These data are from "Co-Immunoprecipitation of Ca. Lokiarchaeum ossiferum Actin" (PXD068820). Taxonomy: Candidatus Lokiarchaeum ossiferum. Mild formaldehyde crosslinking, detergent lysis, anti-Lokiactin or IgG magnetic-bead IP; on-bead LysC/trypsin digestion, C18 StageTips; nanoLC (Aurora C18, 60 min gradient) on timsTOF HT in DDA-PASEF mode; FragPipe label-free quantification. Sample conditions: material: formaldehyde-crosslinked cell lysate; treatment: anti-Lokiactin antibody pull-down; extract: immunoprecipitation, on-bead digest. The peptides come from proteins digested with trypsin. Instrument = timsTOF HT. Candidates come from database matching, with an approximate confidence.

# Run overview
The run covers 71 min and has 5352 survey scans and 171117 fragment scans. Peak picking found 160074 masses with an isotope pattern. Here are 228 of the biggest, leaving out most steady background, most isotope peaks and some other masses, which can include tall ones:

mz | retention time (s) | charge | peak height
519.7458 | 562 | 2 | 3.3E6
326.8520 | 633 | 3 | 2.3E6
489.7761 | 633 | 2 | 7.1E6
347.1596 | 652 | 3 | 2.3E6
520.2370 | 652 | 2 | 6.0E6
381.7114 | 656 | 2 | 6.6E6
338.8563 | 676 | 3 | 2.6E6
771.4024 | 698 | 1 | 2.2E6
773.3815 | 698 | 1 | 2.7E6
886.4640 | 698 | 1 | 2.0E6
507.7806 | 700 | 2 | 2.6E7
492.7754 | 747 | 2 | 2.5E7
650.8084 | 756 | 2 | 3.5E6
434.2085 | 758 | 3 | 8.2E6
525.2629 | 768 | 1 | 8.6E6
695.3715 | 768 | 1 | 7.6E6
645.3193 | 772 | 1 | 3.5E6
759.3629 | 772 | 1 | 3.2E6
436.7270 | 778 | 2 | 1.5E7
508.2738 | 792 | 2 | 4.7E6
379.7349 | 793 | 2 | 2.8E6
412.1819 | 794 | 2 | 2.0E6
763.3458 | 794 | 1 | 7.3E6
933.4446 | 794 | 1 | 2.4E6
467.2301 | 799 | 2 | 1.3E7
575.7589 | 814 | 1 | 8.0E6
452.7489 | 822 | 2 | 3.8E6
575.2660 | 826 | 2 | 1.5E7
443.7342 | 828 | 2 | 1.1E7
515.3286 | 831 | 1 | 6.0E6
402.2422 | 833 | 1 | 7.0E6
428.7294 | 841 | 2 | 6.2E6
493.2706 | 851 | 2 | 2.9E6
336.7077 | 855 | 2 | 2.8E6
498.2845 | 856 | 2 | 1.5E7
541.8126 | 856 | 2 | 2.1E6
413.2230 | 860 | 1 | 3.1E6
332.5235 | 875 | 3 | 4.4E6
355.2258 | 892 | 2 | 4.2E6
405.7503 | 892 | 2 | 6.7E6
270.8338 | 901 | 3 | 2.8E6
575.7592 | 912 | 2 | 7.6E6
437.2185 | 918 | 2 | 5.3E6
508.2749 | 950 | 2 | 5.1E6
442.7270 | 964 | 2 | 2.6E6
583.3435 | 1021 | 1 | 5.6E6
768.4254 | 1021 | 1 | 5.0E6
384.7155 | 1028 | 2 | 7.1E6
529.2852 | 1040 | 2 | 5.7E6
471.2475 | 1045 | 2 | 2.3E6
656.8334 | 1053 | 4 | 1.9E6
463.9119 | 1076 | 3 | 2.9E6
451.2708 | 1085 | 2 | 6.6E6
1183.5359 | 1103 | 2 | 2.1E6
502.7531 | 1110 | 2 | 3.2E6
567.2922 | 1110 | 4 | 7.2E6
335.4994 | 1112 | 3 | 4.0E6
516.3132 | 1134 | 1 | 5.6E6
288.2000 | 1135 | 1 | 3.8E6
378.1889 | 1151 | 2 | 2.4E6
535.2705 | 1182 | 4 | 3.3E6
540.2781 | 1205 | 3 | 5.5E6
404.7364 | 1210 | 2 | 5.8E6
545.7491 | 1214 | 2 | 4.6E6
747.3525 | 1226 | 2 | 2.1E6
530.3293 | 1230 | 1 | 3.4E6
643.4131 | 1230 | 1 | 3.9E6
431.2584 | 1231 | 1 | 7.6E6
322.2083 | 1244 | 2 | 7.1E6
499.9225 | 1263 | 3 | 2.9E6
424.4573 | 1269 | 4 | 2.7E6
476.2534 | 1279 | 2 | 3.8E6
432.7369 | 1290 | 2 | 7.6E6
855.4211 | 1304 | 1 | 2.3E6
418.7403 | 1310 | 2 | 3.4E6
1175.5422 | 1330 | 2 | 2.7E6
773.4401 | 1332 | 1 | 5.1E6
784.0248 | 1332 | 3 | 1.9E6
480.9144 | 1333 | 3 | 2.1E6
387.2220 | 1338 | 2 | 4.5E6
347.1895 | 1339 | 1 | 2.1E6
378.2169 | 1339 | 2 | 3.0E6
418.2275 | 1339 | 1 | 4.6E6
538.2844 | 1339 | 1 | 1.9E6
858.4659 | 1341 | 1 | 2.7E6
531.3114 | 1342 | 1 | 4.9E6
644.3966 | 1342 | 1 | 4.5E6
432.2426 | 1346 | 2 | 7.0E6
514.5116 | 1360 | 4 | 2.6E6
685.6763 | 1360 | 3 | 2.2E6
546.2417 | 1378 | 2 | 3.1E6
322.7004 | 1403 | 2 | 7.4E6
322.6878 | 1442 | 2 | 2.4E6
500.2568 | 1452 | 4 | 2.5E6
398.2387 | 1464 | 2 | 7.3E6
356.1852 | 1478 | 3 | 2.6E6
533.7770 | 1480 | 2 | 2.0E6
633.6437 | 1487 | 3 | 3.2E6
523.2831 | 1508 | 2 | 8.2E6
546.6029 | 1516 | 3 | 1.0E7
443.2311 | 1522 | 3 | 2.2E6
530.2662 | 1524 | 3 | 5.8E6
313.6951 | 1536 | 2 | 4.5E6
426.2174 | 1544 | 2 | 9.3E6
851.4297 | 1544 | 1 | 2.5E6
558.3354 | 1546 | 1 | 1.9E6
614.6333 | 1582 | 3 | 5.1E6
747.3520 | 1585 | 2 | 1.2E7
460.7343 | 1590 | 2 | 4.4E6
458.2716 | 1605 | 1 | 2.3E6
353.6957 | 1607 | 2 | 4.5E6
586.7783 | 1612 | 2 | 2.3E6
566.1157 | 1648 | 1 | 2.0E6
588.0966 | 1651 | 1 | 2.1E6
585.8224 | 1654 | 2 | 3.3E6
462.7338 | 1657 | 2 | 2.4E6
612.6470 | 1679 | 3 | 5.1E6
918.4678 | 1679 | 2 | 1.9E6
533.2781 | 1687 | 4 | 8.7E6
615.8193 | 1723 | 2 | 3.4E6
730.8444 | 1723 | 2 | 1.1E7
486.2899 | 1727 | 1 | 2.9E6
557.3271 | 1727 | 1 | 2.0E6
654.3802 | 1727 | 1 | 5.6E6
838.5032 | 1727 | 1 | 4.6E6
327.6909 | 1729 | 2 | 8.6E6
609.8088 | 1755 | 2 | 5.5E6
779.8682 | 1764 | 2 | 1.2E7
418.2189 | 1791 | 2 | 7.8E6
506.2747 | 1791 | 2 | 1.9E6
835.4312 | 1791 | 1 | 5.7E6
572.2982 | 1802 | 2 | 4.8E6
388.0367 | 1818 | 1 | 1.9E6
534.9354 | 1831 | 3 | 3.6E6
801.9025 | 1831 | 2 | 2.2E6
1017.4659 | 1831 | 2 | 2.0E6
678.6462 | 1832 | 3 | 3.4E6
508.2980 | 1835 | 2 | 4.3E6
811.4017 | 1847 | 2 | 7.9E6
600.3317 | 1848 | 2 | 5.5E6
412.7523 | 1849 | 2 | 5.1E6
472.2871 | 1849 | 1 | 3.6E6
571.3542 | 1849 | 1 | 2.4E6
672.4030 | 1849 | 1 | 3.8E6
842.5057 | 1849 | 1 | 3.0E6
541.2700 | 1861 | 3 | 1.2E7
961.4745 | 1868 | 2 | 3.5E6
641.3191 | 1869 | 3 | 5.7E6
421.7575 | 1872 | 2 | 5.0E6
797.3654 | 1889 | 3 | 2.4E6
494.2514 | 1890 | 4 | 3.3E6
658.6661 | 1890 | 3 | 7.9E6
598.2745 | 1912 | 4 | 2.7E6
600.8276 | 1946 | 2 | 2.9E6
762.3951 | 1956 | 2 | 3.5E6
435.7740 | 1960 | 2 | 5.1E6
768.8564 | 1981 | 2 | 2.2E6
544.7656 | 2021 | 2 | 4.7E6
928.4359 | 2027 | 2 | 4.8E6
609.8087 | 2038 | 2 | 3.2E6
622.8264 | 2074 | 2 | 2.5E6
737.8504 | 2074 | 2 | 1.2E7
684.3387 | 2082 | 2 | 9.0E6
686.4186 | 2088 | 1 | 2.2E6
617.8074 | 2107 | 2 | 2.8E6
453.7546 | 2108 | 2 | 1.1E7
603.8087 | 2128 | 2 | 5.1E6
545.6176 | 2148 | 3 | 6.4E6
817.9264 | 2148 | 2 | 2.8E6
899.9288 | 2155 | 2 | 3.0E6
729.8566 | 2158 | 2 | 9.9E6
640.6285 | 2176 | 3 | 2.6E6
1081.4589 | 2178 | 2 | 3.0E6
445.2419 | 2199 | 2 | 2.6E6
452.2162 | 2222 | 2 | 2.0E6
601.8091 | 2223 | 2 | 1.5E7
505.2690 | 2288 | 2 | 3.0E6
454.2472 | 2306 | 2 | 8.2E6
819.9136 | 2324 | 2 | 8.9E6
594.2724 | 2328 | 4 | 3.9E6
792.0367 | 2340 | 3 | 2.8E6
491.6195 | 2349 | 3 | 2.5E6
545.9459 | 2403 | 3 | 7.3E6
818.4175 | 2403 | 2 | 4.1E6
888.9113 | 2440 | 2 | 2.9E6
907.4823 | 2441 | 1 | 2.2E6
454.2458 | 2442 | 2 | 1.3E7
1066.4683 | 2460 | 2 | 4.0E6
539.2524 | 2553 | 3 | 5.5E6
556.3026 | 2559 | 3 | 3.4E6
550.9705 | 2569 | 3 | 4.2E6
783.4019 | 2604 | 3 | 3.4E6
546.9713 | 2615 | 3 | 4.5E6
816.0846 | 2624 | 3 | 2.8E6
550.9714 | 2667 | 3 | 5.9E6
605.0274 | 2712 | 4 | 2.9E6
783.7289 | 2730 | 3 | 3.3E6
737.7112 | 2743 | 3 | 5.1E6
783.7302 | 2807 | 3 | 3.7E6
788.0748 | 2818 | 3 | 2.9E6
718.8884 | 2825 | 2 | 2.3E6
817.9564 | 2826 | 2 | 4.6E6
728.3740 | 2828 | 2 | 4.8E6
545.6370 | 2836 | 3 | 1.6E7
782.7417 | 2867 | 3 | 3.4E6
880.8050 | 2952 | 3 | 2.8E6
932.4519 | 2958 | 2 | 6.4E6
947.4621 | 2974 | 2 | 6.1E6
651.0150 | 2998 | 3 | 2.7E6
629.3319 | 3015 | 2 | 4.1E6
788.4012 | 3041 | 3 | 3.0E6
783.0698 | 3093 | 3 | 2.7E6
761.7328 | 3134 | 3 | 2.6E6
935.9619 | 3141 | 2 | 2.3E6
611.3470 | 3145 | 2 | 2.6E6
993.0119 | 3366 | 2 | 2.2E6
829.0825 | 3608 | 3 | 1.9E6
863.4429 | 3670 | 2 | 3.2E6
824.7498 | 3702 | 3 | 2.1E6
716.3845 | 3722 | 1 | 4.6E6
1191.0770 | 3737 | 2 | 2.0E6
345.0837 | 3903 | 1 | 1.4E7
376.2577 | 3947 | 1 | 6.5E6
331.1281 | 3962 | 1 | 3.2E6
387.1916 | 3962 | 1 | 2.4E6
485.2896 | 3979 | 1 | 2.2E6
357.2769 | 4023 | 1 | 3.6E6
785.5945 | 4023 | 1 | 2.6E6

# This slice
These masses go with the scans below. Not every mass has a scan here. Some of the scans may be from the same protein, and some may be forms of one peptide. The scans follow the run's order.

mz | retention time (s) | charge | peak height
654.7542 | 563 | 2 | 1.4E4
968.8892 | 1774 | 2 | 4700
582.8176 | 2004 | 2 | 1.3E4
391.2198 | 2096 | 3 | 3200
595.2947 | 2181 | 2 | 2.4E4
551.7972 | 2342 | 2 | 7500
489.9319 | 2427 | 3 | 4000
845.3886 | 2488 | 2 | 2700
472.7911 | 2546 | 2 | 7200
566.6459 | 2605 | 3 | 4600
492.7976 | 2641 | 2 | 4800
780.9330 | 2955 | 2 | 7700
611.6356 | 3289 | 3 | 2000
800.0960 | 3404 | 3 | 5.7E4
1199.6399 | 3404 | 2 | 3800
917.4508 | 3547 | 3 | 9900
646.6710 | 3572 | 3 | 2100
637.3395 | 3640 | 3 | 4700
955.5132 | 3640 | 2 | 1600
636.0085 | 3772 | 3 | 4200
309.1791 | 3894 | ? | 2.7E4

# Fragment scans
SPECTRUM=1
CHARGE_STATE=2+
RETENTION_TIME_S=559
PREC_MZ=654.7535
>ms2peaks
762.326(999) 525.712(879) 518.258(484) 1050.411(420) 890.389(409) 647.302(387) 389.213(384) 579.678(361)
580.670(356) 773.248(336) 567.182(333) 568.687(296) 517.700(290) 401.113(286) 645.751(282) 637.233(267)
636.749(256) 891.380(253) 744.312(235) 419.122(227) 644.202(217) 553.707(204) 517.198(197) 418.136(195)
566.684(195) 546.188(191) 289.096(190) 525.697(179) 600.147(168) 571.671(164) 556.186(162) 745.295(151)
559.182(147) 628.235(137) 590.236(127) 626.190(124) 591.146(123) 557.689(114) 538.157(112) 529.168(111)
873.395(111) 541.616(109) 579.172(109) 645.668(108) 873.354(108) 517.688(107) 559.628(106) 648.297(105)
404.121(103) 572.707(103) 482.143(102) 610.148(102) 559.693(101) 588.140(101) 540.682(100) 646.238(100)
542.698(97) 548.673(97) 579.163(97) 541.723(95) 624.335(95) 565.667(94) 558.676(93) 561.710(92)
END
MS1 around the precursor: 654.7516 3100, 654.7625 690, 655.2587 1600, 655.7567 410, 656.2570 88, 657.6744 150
Sequences that fit: {"EEC(+57.02)QDEENQK": "99%"}
Protein: Complement C3 (C3, Q2UVX4, Bos taurus), a common contaminant
What each peak is: [(289.10, "int(C(+57.02)Q)"), (389.21, "y(3)"), (401.11, "b(3)-H2O"), (404.12, "int(C(+57.02)QD)"), (418.14, "int(EC(+57.02)Q)"), (419.12, "b(3)"), (517.20, "y(8)-NH3²⁺"), (518.26, "y(4)"), (525.71, "y(8)²⁺"), (529.17, "b(4)-H2O"), (590.24, "y(9)²⁺"), (644.20, "b(5)-H2O"), (645.75, "prec-H2O²⁺"), (646.24, "prec-NH3²⁺"), (647.30, "y(5)"), (744.31, "y(6)-H2O"), (745.30, "y(6)-NH3"), (762.33, "y(6)"), (773.25, "b(6)-H2O"), (873.35, "y(7)-NH3"), (890.39, "y(7)"), (1050.41, "y(8)")]

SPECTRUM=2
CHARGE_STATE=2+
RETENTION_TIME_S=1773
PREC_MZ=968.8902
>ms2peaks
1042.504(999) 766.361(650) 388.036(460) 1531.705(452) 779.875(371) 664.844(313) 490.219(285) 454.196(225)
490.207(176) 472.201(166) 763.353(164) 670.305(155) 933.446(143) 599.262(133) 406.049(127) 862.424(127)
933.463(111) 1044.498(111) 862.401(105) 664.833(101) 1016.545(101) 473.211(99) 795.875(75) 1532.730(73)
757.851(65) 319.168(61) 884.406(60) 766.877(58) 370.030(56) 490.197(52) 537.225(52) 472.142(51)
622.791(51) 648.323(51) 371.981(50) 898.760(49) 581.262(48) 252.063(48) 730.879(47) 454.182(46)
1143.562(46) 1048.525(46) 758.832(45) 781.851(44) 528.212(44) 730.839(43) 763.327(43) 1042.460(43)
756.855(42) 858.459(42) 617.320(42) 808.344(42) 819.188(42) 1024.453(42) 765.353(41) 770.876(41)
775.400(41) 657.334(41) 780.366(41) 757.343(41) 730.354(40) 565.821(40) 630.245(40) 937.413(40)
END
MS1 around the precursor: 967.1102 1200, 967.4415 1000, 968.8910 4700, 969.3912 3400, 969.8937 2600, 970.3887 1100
Sequences that fit: not identified

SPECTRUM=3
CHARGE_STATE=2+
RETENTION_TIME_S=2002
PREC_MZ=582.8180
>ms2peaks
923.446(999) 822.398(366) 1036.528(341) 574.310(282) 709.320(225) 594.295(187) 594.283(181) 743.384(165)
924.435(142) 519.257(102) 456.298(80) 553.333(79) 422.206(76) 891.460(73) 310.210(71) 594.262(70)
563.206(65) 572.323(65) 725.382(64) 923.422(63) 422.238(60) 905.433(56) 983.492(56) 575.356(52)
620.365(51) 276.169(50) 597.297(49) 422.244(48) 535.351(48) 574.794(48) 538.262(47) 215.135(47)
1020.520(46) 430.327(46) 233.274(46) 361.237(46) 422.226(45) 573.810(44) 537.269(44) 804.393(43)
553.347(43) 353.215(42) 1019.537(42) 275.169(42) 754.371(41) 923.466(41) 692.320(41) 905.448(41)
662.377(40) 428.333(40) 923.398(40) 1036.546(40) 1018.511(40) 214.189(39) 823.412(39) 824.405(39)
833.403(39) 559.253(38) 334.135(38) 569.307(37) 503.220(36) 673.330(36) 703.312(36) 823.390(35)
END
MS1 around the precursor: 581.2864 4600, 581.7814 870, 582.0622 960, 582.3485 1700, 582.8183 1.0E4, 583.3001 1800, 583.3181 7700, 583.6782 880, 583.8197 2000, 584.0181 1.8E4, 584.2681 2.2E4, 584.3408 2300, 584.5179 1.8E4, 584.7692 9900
Sequences that fit: {"KLTLDGDFAGK": "99%"}
Protein: GTP-binding protein (NEF87_005027, A0ABY6I2G3)
What each peak is: [(214.19, "a(2)"), (275.17, "y(3)"), (422.24, "y(4)"), (519.26, "y(5)-H2O"), (537.27, "y(5)"), (553.33, "b(5)-H2O"), (573.81, "prec-H2O²⁺"), (574.31, "prec-NH3²⁺"), (594.28, "y(6)"), (709.32, "y(7)"), (725.38, "b(7)-H2O"), (743.38, "b(7)"), (804.39, "y(8)-H2O"), (822.40, "y(8)"), (905.43, "y(9)-H2O"), (923.45, "y(9)"), (1018.51, "b(10)"), (1036.53, "y(10)")]

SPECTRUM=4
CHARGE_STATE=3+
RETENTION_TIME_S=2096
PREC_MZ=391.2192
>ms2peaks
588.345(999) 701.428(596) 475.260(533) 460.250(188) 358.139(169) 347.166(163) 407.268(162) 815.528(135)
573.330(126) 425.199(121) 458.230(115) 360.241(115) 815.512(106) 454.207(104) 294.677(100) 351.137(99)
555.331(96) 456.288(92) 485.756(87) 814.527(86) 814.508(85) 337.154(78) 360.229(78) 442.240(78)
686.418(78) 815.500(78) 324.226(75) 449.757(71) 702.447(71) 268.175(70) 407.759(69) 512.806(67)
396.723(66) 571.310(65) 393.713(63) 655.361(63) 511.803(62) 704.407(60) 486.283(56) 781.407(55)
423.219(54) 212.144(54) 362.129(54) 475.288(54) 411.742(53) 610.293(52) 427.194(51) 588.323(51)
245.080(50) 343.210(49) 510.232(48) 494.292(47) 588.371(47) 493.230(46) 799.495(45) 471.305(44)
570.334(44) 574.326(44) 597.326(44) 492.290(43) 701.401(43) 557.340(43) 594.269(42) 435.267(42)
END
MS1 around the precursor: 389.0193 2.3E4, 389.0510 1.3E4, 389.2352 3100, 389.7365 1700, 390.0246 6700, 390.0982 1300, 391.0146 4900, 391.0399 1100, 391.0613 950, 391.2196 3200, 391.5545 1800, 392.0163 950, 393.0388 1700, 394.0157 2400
Sequences that fit: {"MEPLILDGRK": "99%"}
Protein: Bifunctional protein FolD (folD, A0ABY6HMG5)
What each peak is: [(294.68, "y(5)²⁺"), (324.23, "int(PLI)"), (343.21, "y(3)-NH3"), (358.14, "b(3)"), (360.24, "y(3)"), (407.76, "y(7)²⁺"), (442.24, "int(LDGR)"), (456.29, "y(8)²⁺"), (458.23, "y(4)-NH3"), (475.26, "y(4)"), (511.80, "y(9)-H2O²⁺"), (570.33, "y(5)-H2O"), (571.31, "y(5)-NH3"), (588.35, "y(5)"), (701.43, "y(6)"), (814.51, "y(7)")]

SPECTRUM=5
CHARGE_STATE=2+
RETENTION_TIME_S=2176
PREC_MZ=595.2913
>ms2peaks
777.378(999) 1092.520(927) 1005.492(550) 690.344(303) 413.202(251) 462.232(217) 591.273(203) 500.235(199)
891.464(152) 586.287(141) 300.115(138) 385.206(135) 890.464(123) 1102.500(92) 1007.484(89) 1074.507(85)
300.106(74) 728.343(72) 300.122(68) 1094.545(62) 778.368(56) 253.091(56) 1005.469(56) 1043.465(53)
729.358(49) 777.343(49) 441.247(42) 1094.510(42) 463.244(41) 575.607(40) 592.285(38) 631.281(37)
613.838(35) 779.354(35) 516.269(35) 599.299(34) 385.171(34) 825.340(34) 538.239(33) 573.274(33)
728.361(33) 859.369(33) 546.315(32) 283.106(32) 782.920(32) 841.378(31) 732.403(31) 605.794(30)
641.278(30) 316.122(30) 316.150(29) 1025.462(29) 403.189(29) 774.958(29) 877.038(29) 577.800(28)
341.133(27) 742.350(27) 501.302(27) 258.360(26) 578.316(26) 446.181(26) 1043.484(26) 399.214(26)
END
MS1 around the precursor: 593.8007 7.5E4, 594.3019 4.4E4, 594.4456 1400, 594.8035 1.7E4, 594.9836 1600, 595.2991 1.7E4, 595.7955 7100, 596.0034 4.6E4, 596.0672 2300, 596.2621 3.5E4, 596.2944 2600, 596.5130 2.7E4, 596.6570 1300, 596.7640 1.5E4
Sequences that fit: {"PSDISVEWEK": "99%"}
What each peak is: [(300.12, "b(3)"), (316.15, "int(SDI)"), (385.21, "a(4)"), (413.20, "b(4)"), (462.23, "y(3)"), (500.24, "b(5)"), (586.29, "prec-H2O²⁺"), (591.27, "y(4)"), (599.30, "b(6)"), (690.34, "y(5)"), (728.34, "b(7)"), (777.38, "y(6)"), (890.46, "y(7)"), (1005.49, "y(8)"), (1025.46, "b(9)-H2O"), (1043.47, "b(9)"), (1074.51, "y(9)-H2O"), (1092.52, "y(9)")]

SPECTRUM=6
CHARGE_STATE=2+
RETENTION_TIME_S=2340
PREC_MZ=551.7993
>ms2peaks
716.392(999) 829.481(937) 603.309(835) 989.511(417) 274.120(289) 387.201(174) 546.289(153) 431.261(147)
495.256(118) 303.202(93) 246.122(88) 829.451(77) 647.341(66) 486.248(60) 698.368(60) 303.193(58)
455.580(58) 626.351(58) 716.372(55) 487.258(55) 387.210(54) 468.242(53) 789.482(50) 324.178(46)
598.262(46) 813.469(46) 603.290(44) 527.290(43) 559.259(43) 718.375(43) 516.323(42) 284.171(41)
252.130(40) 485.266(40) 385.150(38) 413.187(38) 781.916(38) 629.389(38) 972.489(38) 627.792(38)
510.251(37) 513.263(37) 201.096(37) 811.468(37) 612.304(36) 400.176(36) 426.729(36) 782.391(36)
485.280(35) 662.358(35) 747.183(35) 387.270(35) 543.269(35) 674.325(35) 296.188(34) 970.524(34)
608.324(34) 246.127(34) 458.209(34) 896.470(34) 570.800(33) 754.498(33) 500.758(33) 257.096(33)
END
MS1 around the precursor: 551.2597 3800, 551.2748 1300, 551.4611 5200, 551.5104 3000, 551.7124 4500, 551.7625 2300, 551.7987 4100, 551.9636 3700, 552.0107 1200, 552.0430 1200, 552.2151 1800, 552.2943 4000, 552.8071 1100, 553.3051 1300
Sequences that fit: {"IC(+57.02)LLGDGAVGK": "99%"}
Protein: GTP-binding protein (NEF87_005027, A0ABY6I2G3)
What each peak is: [(246.13, "a(2)"), (274.12, "b(2)"), (303.20, "y(3)"), (387.21, "b(3)"), (431.26, "y(5)"), (486.25, "y(10)-H2O²⁺"), (495.26, "y(10)²⁺"), (546.29, "y(6)"), (603.31, "y(7)"), (716.39, "y(8)"), (782.39, "b(8)-H2O"), (811.47, "y(9)-H2O"), (829.48, "y(9)"), (972.49, "y(10)-NH3"), (989.51, "y(10)")]

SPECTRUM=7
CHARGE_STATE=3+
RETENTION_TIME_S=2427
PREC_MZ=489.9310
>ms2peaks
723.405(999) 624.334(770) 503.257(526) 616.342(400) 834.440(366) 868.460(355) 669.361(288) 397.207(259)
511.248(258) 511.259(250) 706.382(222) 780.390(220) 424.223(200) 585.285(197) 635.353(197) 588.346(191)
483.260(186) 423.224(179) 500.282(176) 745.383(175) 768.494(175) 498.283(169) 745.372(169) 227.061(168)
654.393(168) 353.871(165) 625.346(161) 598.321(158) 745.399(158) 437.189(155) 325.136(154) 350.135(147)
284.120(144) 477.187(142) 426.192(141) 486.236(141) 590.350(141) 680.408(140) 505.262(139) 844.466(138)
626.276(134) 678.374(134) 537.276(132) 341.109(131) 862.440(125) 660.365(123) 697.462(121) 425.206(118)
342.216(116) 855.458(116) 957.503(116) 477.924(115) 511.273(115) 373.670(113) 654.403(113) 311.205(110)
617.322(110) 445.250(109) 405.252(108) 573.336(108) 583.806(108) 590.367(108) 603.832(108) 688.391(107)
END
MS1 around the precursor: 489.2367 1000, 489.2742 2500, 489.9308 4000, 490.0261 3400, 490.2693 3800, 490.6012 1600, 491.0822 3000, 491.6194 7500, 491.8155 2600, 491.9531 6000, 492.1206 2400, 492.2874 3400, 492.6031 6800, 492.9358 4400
Sequences that fit: {"KYPNLEVLNSYK": "99%"}
Protein: 50S ribosomal protein L15e (NEF87_002827, A0ABY6HUK7)
What each peak is: [(397.21, "y(3)"), (483.26, "y(8)²⁺"), (486.24, "b(4)-NH3"), (503.26, "b(4)"), (511.25, "y(4)"), (588.35, "a(5)"), (598.32, "b(5)-H2O"), (616.34, "b(5)"), (624.33, "y(5)"), (706.38, "y(6)-NH3"), (723.41, "y(6)"), (745.38, "b(6)"), (834.44, "y(7)-H2O"), (844.47, "b(7)")]

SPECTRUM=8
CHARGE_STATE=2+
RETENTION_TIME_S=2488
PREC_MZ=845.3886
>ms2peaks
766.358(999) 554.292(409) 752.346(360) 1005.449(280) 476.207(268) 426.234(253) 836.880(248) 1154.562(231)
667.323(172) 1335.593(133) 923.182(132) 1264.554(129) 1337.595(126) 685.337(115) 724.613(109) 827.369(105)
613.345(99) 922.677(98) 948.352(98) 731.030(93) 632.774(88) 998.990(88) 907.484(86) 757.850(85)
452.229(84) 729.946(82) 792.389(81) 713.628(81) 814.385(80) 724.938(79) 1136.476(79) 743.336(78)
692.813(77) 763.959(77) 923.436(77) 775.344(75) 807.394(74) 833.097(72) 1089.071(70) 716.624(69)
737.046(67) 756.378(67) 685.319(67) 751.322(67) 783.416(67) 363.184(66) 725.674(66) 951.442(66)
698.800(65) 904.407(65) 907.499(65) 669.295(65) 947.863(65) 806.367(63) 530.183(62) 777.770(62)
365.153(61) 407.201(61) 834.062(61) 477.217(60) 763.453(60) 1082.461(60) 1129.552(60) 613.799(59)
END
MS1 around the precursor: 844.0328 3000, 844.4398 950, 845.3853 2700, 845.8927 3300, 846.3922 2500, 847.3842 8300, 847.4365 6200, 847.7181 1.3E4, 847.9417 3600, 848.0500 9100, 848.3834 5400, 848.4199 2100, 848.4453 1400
Sequences that fit: {"GTPVAQMTEDAIDGER": "99%"}
Protein: Complement C3 (C3, Q2UVX4, Bos taurus), a common contaminant
What each peak is: [(426.23, "b(5)"), (476.21, "y(4)"), (554.29, "b(6)"), (632.77, "y(11)²⁺"), (667.32, "b(7)-H2O"), (685.34, "b(7)"), (757.85, "y(14)-NH3²⁺"), (766.36, "y(14)²⁺"), (775.34, "y(7)"), (836.88, "prec-NH3²⁺"), (904.41, "y(8)"), (1005.45, "y(9)"), (1136.48, "y(10)"), (1264.55, "y(11)"), (1335.59, "y(12)")]

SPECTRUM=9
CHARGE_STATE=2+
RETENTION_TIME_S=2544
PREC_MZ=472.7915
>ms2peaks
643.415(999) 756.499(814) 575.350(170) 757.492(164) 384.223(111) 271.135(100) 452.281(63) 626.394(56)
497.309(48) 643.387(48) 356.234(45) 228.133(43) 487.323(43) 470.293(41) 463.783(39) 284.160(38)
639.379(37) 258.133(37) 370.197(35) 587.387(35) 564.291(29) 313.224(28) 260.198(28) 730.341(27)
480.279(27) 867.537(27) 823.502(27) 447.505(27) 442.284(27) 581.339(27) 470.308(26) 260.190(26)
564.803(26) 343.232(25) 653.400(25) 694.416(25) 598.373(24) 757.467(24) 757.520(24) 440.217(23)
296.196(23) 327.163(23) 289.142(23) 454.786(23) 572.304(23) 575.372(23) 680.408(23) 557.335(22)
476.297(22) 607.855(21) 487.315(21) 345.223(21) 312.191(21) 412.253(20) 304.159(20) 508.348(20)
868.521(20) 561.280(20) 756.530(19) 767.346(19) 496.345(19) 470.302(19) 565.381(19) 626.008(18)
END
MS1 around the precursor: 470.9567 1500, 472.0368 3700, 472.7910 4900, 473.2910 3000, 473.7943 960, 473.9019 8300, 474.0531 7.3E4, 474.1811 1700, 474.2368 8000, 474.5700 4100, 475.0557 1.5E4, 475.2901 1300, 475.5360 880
Sequences that fit: {"STLGVNLLK": "99%"}
Protein: GTP-binding protein (NEF87_005027, A0ABY6I2G3)
What each peak is: [(228.13, "int(NL)"), (260.20, "y(2)"), (284.16, "b(3)-H2O"), (384.22, "int(LGVN)"), (463.78, "prec-H2O²⁺"), (470.30, "y(4)-NH3"), (487.32, "y(4)"), (572.30, "b(6)"), (626.39, "y(6)-NH3"), (643.42, "y(6)"), (756.50, "y(7)")]

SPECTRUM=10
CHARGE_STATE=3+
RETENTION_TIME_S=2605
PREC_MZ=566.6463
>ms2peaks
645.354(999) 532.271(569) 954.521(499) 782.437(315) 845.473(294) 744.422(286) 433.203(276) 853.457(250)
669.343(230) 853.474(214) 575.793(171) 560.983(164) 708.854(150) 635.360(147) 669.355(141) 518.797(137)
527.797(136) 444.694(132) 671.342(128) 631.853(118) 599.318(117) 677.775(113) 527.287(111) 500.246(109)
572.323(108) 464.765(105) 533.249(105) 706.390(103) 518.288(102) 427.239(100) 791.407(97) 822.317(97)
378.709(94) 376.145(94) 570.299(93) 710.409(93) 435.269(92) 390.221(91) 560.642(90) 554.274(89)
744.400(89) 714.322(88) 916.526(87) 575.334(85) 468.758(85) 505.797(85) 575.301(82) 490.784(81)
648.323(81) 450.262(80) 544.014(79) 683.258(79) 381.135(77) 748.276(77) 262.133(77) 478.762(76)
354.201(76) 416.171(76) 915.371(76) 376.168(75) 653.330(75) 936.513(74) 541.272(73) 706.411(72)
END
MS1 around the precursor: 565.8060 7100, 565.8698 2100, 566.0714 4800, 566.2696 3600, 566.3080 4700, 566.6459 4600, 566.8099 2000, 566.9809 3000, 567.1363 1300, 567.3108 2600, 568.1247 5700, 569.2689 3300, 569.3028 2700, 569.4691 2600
Sequences that fit: {"FNRPPGLATVLVGNDK": "90%"}
Protein: Bifunctional protein FolD (folD, A0ABY6HMG5)
What each peak is: [(390.22, "a(3)"), (416.17, "y(4)-NH3"), (427.24, "b(8)²⁺"), (433.20, "y(4)"), (468.76, "b(9)-H2O²⁺"), (518.29, "b(10)-H2O²⁺"), (527.29, "b(10)²⁺"), (532.27, "y(5)"), (560.64, "prec-H2O³⁺"), (560.98, "prec-NH3³⁺"), (575.33, "b(11)-NH3²⁺"), (631.85, "y(13)-H2O²⁺"), (645.35, "y(6)"), (669.34, "b(6)"), (710.41, "y(14)-NH3²⁺"), (744.42, "y(7)"), (782.44, "b(7)"), (845.47, "y(8)"), (853.47, "b(8)"), (916.53, "y(9)"), (936.51, "b(9)-H2O"), (954.52, "b(9)")]

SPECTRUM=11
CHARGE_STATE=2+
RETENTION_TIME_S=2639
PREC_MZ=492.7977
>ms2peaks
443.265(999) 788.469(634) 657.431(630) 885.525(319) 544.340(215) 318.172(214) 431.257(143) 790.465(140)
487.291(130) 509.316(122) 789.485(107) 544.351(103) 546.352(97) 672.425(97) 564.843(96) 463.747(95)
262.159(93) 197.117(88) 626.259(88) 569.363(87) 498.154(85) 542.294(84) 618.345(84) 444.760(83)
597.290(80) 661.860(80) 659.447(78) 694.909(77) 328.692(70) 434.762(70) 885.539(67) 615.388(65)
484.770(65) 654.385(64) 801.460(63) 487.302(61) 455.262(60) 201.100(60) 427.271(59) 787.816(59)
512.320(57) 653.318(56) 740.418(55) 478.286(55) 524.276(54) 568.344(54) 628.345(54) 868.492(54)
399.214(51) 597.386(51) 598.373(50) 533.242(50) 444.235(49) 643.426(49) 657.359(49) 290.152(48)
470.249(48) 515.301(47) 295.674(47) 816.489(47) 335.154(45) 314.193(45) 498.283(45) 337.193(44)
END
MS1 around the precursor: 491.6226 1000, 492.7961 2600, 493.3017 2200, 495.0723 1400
Sequences that fit: {"VPMILIGNK": "99%"}
Protein: GTP-binding protein (NEF87_005027, A0ABY6I2G3)
What each peak is: [(318.17, "y(3)"), (431.26, "y(4)"), (443.27, "y(8)²⁺"), (544.34, "y(5)"), (657.43, "y(6)"), (788.47, "y(7)"), (868.49, "y(8)-NH3"), (885.53, "y(8)")]

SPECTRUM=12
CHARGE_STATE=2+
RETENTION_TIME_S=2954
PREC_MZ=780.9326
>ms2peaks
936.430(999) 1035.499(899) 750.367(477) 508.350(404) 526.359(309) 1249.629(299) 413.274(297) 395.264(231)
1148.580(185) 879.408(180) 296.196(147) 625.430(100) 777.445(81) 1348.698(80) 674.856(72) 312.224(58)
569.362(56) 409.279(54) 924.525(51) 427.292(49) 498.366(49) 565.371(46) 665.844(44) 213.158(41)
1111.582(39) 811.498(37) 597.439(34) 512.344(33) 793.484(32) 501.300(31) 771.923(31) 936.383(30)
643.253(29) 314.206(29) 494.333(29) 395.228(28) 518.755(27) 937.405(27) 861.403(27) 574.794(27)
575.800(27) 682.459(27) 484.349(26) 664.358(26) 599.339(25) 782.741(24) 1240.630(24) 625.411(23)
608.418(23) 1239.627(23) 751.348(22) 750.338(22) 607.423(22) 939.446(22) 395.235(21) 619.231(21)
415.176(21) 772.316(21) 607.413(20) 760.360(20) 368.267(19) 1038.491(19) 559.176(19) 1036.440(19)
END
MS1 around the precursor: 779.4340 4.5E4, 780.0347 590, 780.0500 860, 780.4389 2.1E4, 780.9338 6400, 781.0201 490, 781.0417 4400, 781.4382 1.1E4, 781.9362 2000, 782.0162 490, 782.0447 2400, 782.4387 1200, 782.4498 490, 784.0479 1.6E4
Sequences that fit: {"LVVTIVGEPEETFK": "99%"}
Protein: glutamate formimidoyltransferase (NEF87_002879, A0ABY6HVK0)
What each peak is: [(213.16, "b(2)"), (296.20, "int(VTI-H2O)"), (312.22, "b(3)"), (314.21, "int(VTI)"), (395.23, "y(3)"), (395.26, "b(4)-H2O"), (413.27, "b(4)"), (498.37, "a(5)"), (508.35, "b(5)-H2O"), (526.36, "b(5)"), (574.79, "y(10)²⁺"), (607.41, "b(6)-H2O"), (625.43, "b(6)"), (665.84, "y(12)-H2O²⁺"), (674.86, "y(12)²⁺"), (750.37, "y(6)"), (771.92, "prec-H2O²⁺"), (793.48, "b(8)-H2O"), (811.50, "b(8)"), (861.40, "y(7)-H2O"), (879.41, "y(7)"), (936.43, "y(8)"), (1035.50, "y(9)"), (1148.58, "y(10)"), (1249.63, "y(11)"), (1348.70, "y(12)")]

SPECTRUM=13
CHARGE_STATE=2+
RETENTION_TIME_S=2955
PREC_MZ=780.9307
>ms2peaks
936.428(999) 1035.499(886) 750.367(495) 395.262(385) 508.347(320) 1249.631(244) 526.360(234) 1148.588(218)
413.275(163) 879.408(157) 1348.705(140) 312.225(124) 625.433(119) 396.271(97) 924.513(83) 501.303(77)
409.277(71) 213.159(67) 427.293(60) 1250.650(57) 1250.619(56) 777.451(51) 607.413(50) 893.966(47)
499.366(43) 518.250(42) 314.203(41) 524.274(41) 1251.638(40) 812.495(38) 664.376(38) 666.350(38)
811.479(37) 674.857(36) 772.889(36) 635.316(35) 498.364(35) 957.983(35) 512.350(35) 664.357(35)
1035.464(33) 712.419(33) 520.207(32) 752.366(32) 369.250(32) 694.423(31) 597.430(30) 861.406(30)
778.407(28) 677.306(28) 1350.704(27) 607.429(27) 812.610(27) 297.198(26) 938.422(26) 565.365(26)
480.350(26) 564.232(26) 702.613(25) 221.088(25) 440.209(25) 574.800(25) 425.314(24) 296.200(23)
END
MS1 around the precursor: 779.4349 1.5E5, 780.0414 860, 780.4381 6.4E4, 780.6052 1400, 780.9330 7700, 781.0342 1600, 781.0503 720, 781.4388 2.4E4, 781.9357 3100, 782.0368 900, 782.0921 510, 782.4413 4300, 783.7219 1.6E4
The same precursor as scan 12 and at about the same time. Shared peaks include that scan's y(7), y(8), y(9), y(10), y(10)²⁺, y(11), y(12) and y(12)²⁺.
Sequences that fit: {"LVVTIVGEPEETFK": "99%"}
Protein: glutamate formimidoyltransferase (NEF87_002879, A0ABY6HVK0)
What each peak is: [(213.16, "b(2)"), (312.23, "b(3)"), (395.26, "b(4)-H2O"), (413.28, "b(4)"), (440.21, "y(7)²⁺"), (498.36, "a(5)"), (508.35, "b(5)-H2O"), (518.25, "y(9)²⁺"), (524.27, "y(4)"), (526.36, "b(5)"), (574.80, "y(10)²⁺"), (597.43, "a(6)"), (607.41, "b(6)-H2O"), (625.43, "b(6)"), (635.32, "y(5)-H2O"), (666.35, "y(12)-NH3²⁺"), (674.86, "y(12)²⁺"), (750.37, "y(6)"), (811.48, "b(8)"), (861.41, "y(7)-H2O"), (879.41, "y(7)"), (936.43, "y(8)"), (1035.50, "y(9)"), (1148.59, "y(10)"), (1249.63, "y(11)"), (1348.71, "y(12)")]

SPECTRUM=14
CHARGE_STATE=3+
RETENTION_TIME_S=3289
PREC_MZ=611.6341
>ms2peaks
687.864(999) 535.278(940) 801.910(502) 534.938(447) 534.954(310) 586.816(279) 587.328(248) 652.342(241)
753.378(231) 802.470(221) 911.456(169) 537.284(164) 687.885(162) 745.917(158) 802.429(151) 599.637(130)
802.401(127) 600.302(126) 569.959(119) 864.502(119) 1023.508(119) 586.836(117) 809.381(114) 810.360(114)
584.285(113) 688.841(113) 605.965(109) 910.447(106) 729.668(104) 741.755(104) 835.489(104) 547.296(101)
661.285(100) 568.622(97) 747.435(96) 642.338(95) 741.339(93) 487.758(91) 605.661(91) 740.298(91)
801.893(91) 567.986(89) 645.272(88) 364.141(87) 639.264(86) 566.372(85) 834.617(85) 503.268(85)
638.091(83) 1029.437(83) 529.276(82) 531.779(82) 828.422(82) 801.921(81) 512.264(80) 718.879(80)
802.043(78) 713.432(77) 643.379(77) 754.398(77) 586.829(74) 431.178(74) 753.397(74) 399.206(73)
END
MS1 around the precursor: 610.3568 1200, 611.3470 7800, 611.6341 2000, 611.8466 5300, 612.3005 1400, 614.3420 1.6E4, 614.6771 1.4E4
Sequences that fit: {"ETPMAMVVETVRNEAR": "90%"}
Protein: glutamate formimidoyltransferase (NEF87_002879, A0ABY6HVK0)
What each peak is: [(431.18, "int(PMAM)"), (487.76, "y(8)²⁺"), (534.94, "y(14)³⁺"), (537.28, "y(9)²⁺"), (568.62, "y(15)³⁺"), (586.83, "y(10)²⁺"), (605.97, "prec-NH3³⁺"), (652.34, "y(11)²⁺"), (687.86, "y(12)²⁺"), (753.38, "y(13)²⁺"), (801.91, "y(14)²⁺"), (828.42, "y(7)-NH3")]

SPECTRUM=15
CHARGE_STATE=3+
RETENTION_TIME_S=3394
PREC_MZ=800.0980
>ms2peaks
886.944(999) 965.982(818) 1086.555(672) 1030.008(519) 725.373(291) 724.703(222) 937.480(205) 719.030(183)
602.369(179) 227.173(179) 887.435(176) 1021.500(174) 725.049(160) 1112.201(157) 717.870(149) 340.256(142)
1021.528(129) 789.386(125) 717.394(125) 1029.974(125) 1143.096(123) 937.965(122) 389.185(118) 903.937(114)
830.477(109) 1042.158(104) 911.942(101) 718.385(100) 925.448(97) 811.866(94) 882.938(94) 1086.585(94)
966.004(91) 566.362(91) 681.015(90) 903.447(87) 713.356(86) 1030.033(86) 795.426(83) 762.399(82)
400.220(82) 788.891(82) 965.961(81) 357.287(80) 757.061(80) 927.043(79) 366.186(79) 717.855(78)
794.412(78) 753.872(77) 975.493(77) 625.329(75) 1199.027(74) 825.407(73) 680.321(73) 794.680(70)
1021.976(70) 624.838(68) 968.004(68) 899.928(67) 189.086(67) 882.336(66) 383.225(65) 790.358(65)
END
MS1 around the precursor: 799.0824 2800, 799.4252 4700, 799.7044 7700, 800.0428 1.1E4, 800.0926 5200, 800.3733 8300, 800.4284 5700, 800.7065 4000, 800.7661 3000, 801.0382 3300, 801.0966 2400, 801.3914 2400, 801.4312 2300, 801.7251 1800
Sequences that fit: {"ILLQGTPVAQMTEDAIDGERLK": "90%"}
Protein: Complement C3 (C3, Q2UVX4, Bos taurus), a common contaminant
What each peak is: [(227.17, "b(2)"), (340.26, "b(3)"), (400.22, "int(LQGT)"), (602.37, "y(5)"), (680.32, "y(12)-H2O²⁺"), (717.39, "y(6)"), (724.70, "y(20)³⁺"), (762.40, "y(21)³⁺"), (788.89, "y(14)²⁺"), (789.39, "y(14)²⁺ 13C"), (794.41, "prec-NH3³⁺"), (830.48, "y(7)"), (886.94, "y(16)²⁺"), (937.48, "y(17)²⁺"), (965.98, "y(18)²⁺"), (1021.50, "y(19)-NH3²⁺"), (1030.01, "y(19)²⁺"), (1086.56, "y(20)²⁺"), (1143.10, "y(21)²⁺")]

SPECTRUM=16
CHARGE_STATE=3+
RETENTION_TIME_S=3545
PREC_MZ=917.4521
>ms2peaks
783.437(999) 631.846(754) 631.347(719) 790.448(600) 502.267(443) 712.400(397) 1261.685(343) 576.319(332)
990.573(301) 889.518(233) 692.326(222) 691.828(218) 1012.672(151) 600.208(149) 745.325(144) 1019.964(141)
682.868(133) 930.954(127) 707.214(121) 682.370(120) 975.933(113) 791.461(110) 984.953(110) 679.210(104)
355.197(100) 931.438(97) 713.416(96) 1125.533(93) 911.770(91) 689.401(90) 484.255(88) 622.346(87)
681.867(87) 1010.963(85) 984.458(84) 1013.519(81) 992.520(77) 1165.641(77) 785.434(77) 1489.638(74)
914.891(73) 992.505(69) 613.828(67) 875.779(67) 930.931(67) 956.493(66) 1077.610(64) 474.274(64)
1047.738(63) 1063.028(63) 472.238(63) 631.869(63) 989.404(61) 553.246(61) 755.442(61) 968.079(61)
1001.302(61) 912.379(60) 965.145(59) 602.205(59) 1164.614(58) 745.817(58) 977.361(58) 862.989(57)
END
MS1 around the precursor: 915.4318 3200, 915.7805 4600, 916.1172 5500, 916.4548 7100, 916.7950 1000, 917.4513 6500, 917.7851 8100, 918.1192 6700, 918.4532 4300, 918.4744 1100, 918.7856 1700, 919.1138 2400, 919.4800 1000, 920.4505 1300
Sequences that fit: {"APSVFPLAP(+15.99)C(+57.02)C(+57.02)GDTPSSTVTLGC(+57.02)LVK": "70%"}
What each peak is: [(355.20, "b(4)"), (472.24, "int(PSSTV)"), (474.27, "a(5)"), (484.26, "b(5)-H2O"), (502.27, "b(5)"), (576.32, "y(5)"), (622.35, "y(12)-H2O²⁺"), (631.35, "y(12)²⁺"), (631.85, "y(12)²⁺ 13C"), (681.87, "y(13)²⁺"), (682.37, "y(13)²⁺ 13C"), (682.87, "y(13)²⁺ 13C2"), (689.40, "y(6)"), (707.21, "int(P(+15.99)C(+57.02)C(+57.02)GDT)"), (712.40, "b(7)"), (755.44, "a(8)"), (783.44, "b(8)"), (790.45, "y(7)"), (889.52, "y(8)"), (911.77, "prec-NH3³⁺"), (975.93, "y(18)-NH3²⁺"), (984.46, "y(18)²⁺"), (984.95, "y(18)²⁺ 13C"), (990.57, "y(9)"), (1010.96, "y(19)-H2O²⁺"), (1019.96, "y(19)²⁺"), (1077.61, "y(10)"), (1164.61, "y(11)"), (1261.69, "y(12)"), (1489.64, "b(14)")]

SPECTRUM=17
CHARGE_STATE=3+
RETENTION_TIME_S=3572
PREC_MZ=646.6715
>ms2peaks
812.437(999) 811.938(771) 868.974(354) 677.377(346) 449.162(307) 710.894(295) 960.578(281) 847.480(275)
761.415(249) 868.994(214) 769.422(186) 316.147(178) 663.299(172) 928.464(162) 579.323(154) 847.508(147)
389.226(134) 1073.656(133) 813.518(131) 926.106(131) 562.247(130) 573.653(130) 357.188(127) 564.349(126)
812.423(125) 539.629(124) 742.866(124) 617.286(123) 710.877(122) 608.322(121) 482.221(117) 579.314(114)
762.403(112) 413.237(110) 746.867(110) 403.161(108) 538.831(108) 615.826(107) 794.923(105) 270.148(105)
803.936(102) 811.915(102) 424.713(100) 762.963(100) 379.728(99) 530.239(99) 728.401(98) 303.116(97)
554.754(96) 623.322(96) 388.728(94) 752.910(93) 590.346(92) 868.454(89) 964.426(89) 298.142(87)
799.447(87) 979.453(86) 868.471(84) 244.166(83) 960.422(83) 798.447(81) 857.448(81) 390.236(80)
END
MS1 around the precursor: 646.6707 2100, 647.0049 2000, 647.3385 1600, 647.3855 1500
Sequences that fit: {"DSITTW(+31.99)EILAVSLSDKK": "85%"}
Protein: Complement C3 (C3, Q2UVX4, Bos taurus), a common contaminant
What each peak is: [(298.14, "b(3)-H2O"), (316.15, "b(3)"), (379.73, "y(7)-H2O²⁺"), (388.73, "y(7)²⁺"), (390.24, "y(3)"), (449.16, "int(TW(+31.99)E)"), (562.25, "int(TW(+31.99)EI)"), (579.32, "y(15)³⁺"), (590.35, "y(5)"), (677.38, "y(6)"), (710.89, "y(12)²⁺"), (752.91, "y(13)-NH3²⁺"), (761.42, "y(13)²⁺"), (811.94, "y(14)²⁺"), (812.44, "y(14)²⁺ 13C"), (847.48, "y(8)"), (868.47, "y(15)²⁺"), (960.42, "b(8)-H2O"), (960.58, "y(9)"), (1073.66, "y(10)")]

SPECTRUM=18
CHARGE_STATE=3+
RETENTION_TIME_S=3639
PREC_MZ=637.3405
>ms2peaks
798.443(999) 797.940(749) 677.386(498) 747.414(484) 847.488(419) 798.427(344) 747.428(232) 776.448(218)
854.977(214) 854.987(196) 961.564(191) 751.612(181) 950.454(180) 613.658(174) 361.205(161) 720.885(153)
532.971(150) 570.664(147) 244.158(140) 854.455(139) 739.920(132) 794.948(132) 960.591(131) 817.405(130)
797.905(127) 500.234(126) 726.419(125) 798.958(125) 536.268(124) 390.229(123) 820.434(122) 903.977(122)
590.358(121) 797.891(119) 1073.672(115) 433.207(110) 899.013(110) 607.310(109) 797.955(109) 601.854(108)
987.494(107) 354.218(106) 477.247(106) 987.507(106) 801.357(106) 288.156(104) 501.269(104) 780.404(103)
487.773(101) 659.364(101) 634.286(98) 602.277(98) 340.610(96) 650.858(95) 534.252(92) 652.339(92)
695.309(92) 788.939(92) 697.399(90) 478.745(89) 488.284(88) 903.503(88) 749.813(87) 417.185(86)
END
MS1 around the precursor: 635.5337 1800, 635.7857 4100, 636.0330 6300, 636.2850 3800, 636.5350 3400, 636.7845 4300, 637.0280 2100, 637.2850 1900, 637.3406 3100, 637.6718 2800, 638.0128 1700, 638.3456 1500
Relative to scan 17, the neutral mass is about 27.99 Da lighter. Shared peaks include scan 17's y(3), y(5), y(6), y(8), y(9) and y(10). Shifted by that mass, divided by the ion's charge: scan 17's y(13)²⁺ to 747.41, y(14)²⁺ to 797.94.
Sequences that fit: {"DSITTW(+3.99)EILAVSLSDKK": "90%"}
Protein: Complement C3 (C3, Q2UVX4, Bos taurus), a common contaminant
What each peak is: [(288.16, "a(3)"), (390.23, "y(3)"), (433.21, "int(W(+3.99)EI)"), (500.23, "b(5)-H2O"), (590.36, "y(5)"), (601.85, "y(11)²⁺"), (659.36, "y(6)-H2O"), (677.39, "y(6)"), (747.41, "y(13)²⁺"), (776.45, "y(7)"), (788.94, "y(14)-H2O²⁺"), (797.94, "y(14)²⁺"), (798.44, "y(14)²⁺ 13C"), (847.49, "y(8)"), (950.45, "b(8)"), (960.59, "y(9)"), (1073.67, "y(10)")]

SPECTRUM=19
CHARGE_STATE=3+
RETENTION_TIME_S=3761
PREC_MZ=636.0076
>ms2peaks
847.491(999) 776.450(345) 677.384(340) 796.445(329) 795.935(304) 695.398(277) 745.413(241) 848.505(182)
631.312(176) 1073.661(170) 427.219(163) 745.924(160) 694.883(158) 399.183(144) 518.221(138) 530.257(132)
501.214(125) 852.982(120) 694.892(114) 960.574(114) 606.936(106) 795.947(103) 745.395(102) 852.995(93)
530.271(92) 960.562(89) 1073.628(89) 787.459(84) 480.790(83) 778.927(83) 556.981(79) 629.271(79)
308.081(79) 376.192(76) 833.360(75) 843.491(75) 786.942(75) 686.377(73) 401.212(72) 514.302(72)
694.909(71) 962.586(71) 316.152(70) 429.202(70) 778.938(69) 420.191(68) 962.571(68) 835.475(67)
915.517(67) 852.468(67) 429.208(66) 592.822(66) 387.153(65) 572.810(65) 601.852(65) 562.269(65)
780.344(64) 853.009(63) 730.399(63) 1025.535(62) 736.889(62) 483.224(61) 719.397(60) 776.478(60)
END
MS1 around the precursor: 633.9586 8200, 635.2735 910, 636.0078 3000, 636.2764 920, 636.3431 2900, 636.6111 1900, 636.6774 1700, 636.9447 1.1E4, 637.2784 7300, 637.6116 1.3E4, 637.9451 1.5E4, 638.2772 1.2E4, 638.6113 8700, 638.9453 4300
Against scan 18, this peptide measures about 4.00 Da lighter. The peaks in common include scan 18's y(6), y(7), y(8), y(9), y(10) and y(11)²⁺. Shifted by that mass, divided by the ion's charge: that scan's y(13)²⁺ to 745.41, y(14)²⁺ to 795.94.
Sequences that fit: {"DSITTWEILAVSLSDKK": "99%"}
Protein: Complement C3 (C3, Q2UVX4, Bos taurus), a common contaminant
What each peak is: [(316.15, "b(3)"), (399.18, "b(4)-H2O"), (480.79, "y(9)²⁺"), (518.22, "int(TTWE)"), (530.26, "int(TWEI)"), (601.85, "y(11)²⁺"), (677.38, "y(6)"), (686.38, "y(12)-NH3²⁺"), (694.89, "y(12)²⁺"), (736.89, "y(13)-NH3²⁺"), (745.41, "y(13)²⁺"), (776.45, "y(7)"), (786.94, "y(14)-H2O²⁺"), (795.94, "y(14)²⁺"), (833.36, "b(7)"), (843.49, "y(15)-H2O²⁺"), (847.49, "y(8)"), (852.47, "y(15)²⁺"), (960.57, "y(9)"), (1073.66, "y(10)")]

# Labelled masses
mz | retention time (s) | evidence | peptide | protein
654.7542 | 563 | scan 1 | EEC(+57.02)QDEENQK | C3 of Bos taurus, a contaminant
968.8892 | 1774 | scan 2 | unlabelled | -
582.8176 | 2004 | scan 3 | KLTLDGDFAGK | GTP-binding protein (A0ABY6I2G3)
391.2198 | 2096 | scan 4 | MEPLILDGRK | folD
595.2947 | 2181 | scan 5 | PSDISVEWEK | -
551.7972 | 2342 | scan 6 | IC(+57.02)LLGDGAVGK | GTP-binding protein (A0ABY6I2G3)
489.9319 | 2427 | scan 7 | KYPNLEVLNSYK | 50S ribosomal protein L15e (A0ABY6HUK7)
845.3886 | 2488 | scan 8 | GTPVAQMTEDAIDGER | C3 of Bos taurus, a contaminant
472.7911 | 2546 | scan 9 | STLGVNLLK | GTP-binding protein (A0ABY6I2G3)
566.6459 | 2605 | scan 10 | FNRPPGLATVLVGNDK | folD
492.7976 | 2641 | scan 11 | VPMILIGNK | GTP-binding protein (A0ABY6I2G3)
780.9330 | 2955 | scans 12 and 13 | LVVTIVGEPEETFK | glutamate formimidoyltransferase (A0ABY6HVK0)
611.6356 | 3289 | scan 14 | ETPMAMVVETVRNEAR | glutamate formimidoyltransferase (A0ABY6HVK0)
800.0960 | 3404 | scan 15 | ILLQGTPVAQMTEDAIDGERLK | C3 of Bos taurus, a contaminant
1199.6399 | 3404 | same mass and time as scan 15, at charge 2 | ILLQGTPVAQMTEDAIDGERLK | C3 of Bos taurus, a contaminant
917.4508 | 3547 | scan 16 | APSVFPLAP(+15.99)C(+57.02)C(+57.02)GDTPSSTVTLGC(+57.02)LVK (uncertain) | -
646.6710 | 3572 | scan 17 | DSITTW(+31.99)EILAVSLSDKK | C3 of Bos taurus, a contaminant
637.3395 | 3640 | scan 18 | DSITTW(+3.99)EILAVSLSDKK | C3 of Bos taurus, a contaminant
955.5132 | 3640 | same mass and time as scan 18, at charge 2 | DSITTW(+3.99)EILAVSLSDKK | C3 of Bos taurus, a contaminant
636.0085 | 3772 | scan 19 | DSITTWEILAVSLSDKK | C3 of Bos taurus, a contaminant
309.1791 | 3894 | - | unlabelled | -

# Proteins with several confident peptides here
- Scans 1, 8, 15, 17, 18 and 19: 4 peptides of Complement C3 (C3, Q2UVX4, Bos taurus), a common contaminant. These scans cover residues 796-812, 979-1000 and 1633-1642 of its 1661 residues.
- Scans 3, 6, 9 and 11: 4 peptides of GTP-binding protein (NEF87_005027, A0ABY6I2G3). These scans cover residues 8-18, 36-44, 46-56 and 115-123 of its 174 residues.
- Scans 4 and 10: 2 peptides of Bifunctional protein FolD (folD, A0ABY6HMG5). These scans cover residues 1-10 and 30-45 of its 287 residues.
- Scans 12, 13 and 14: 2 peptides of glutamate formimidoyltransferase (NEF87_002879, A0ABY6HVK0). These scans cover residues 46-59 and 235-250 of its 298 residues.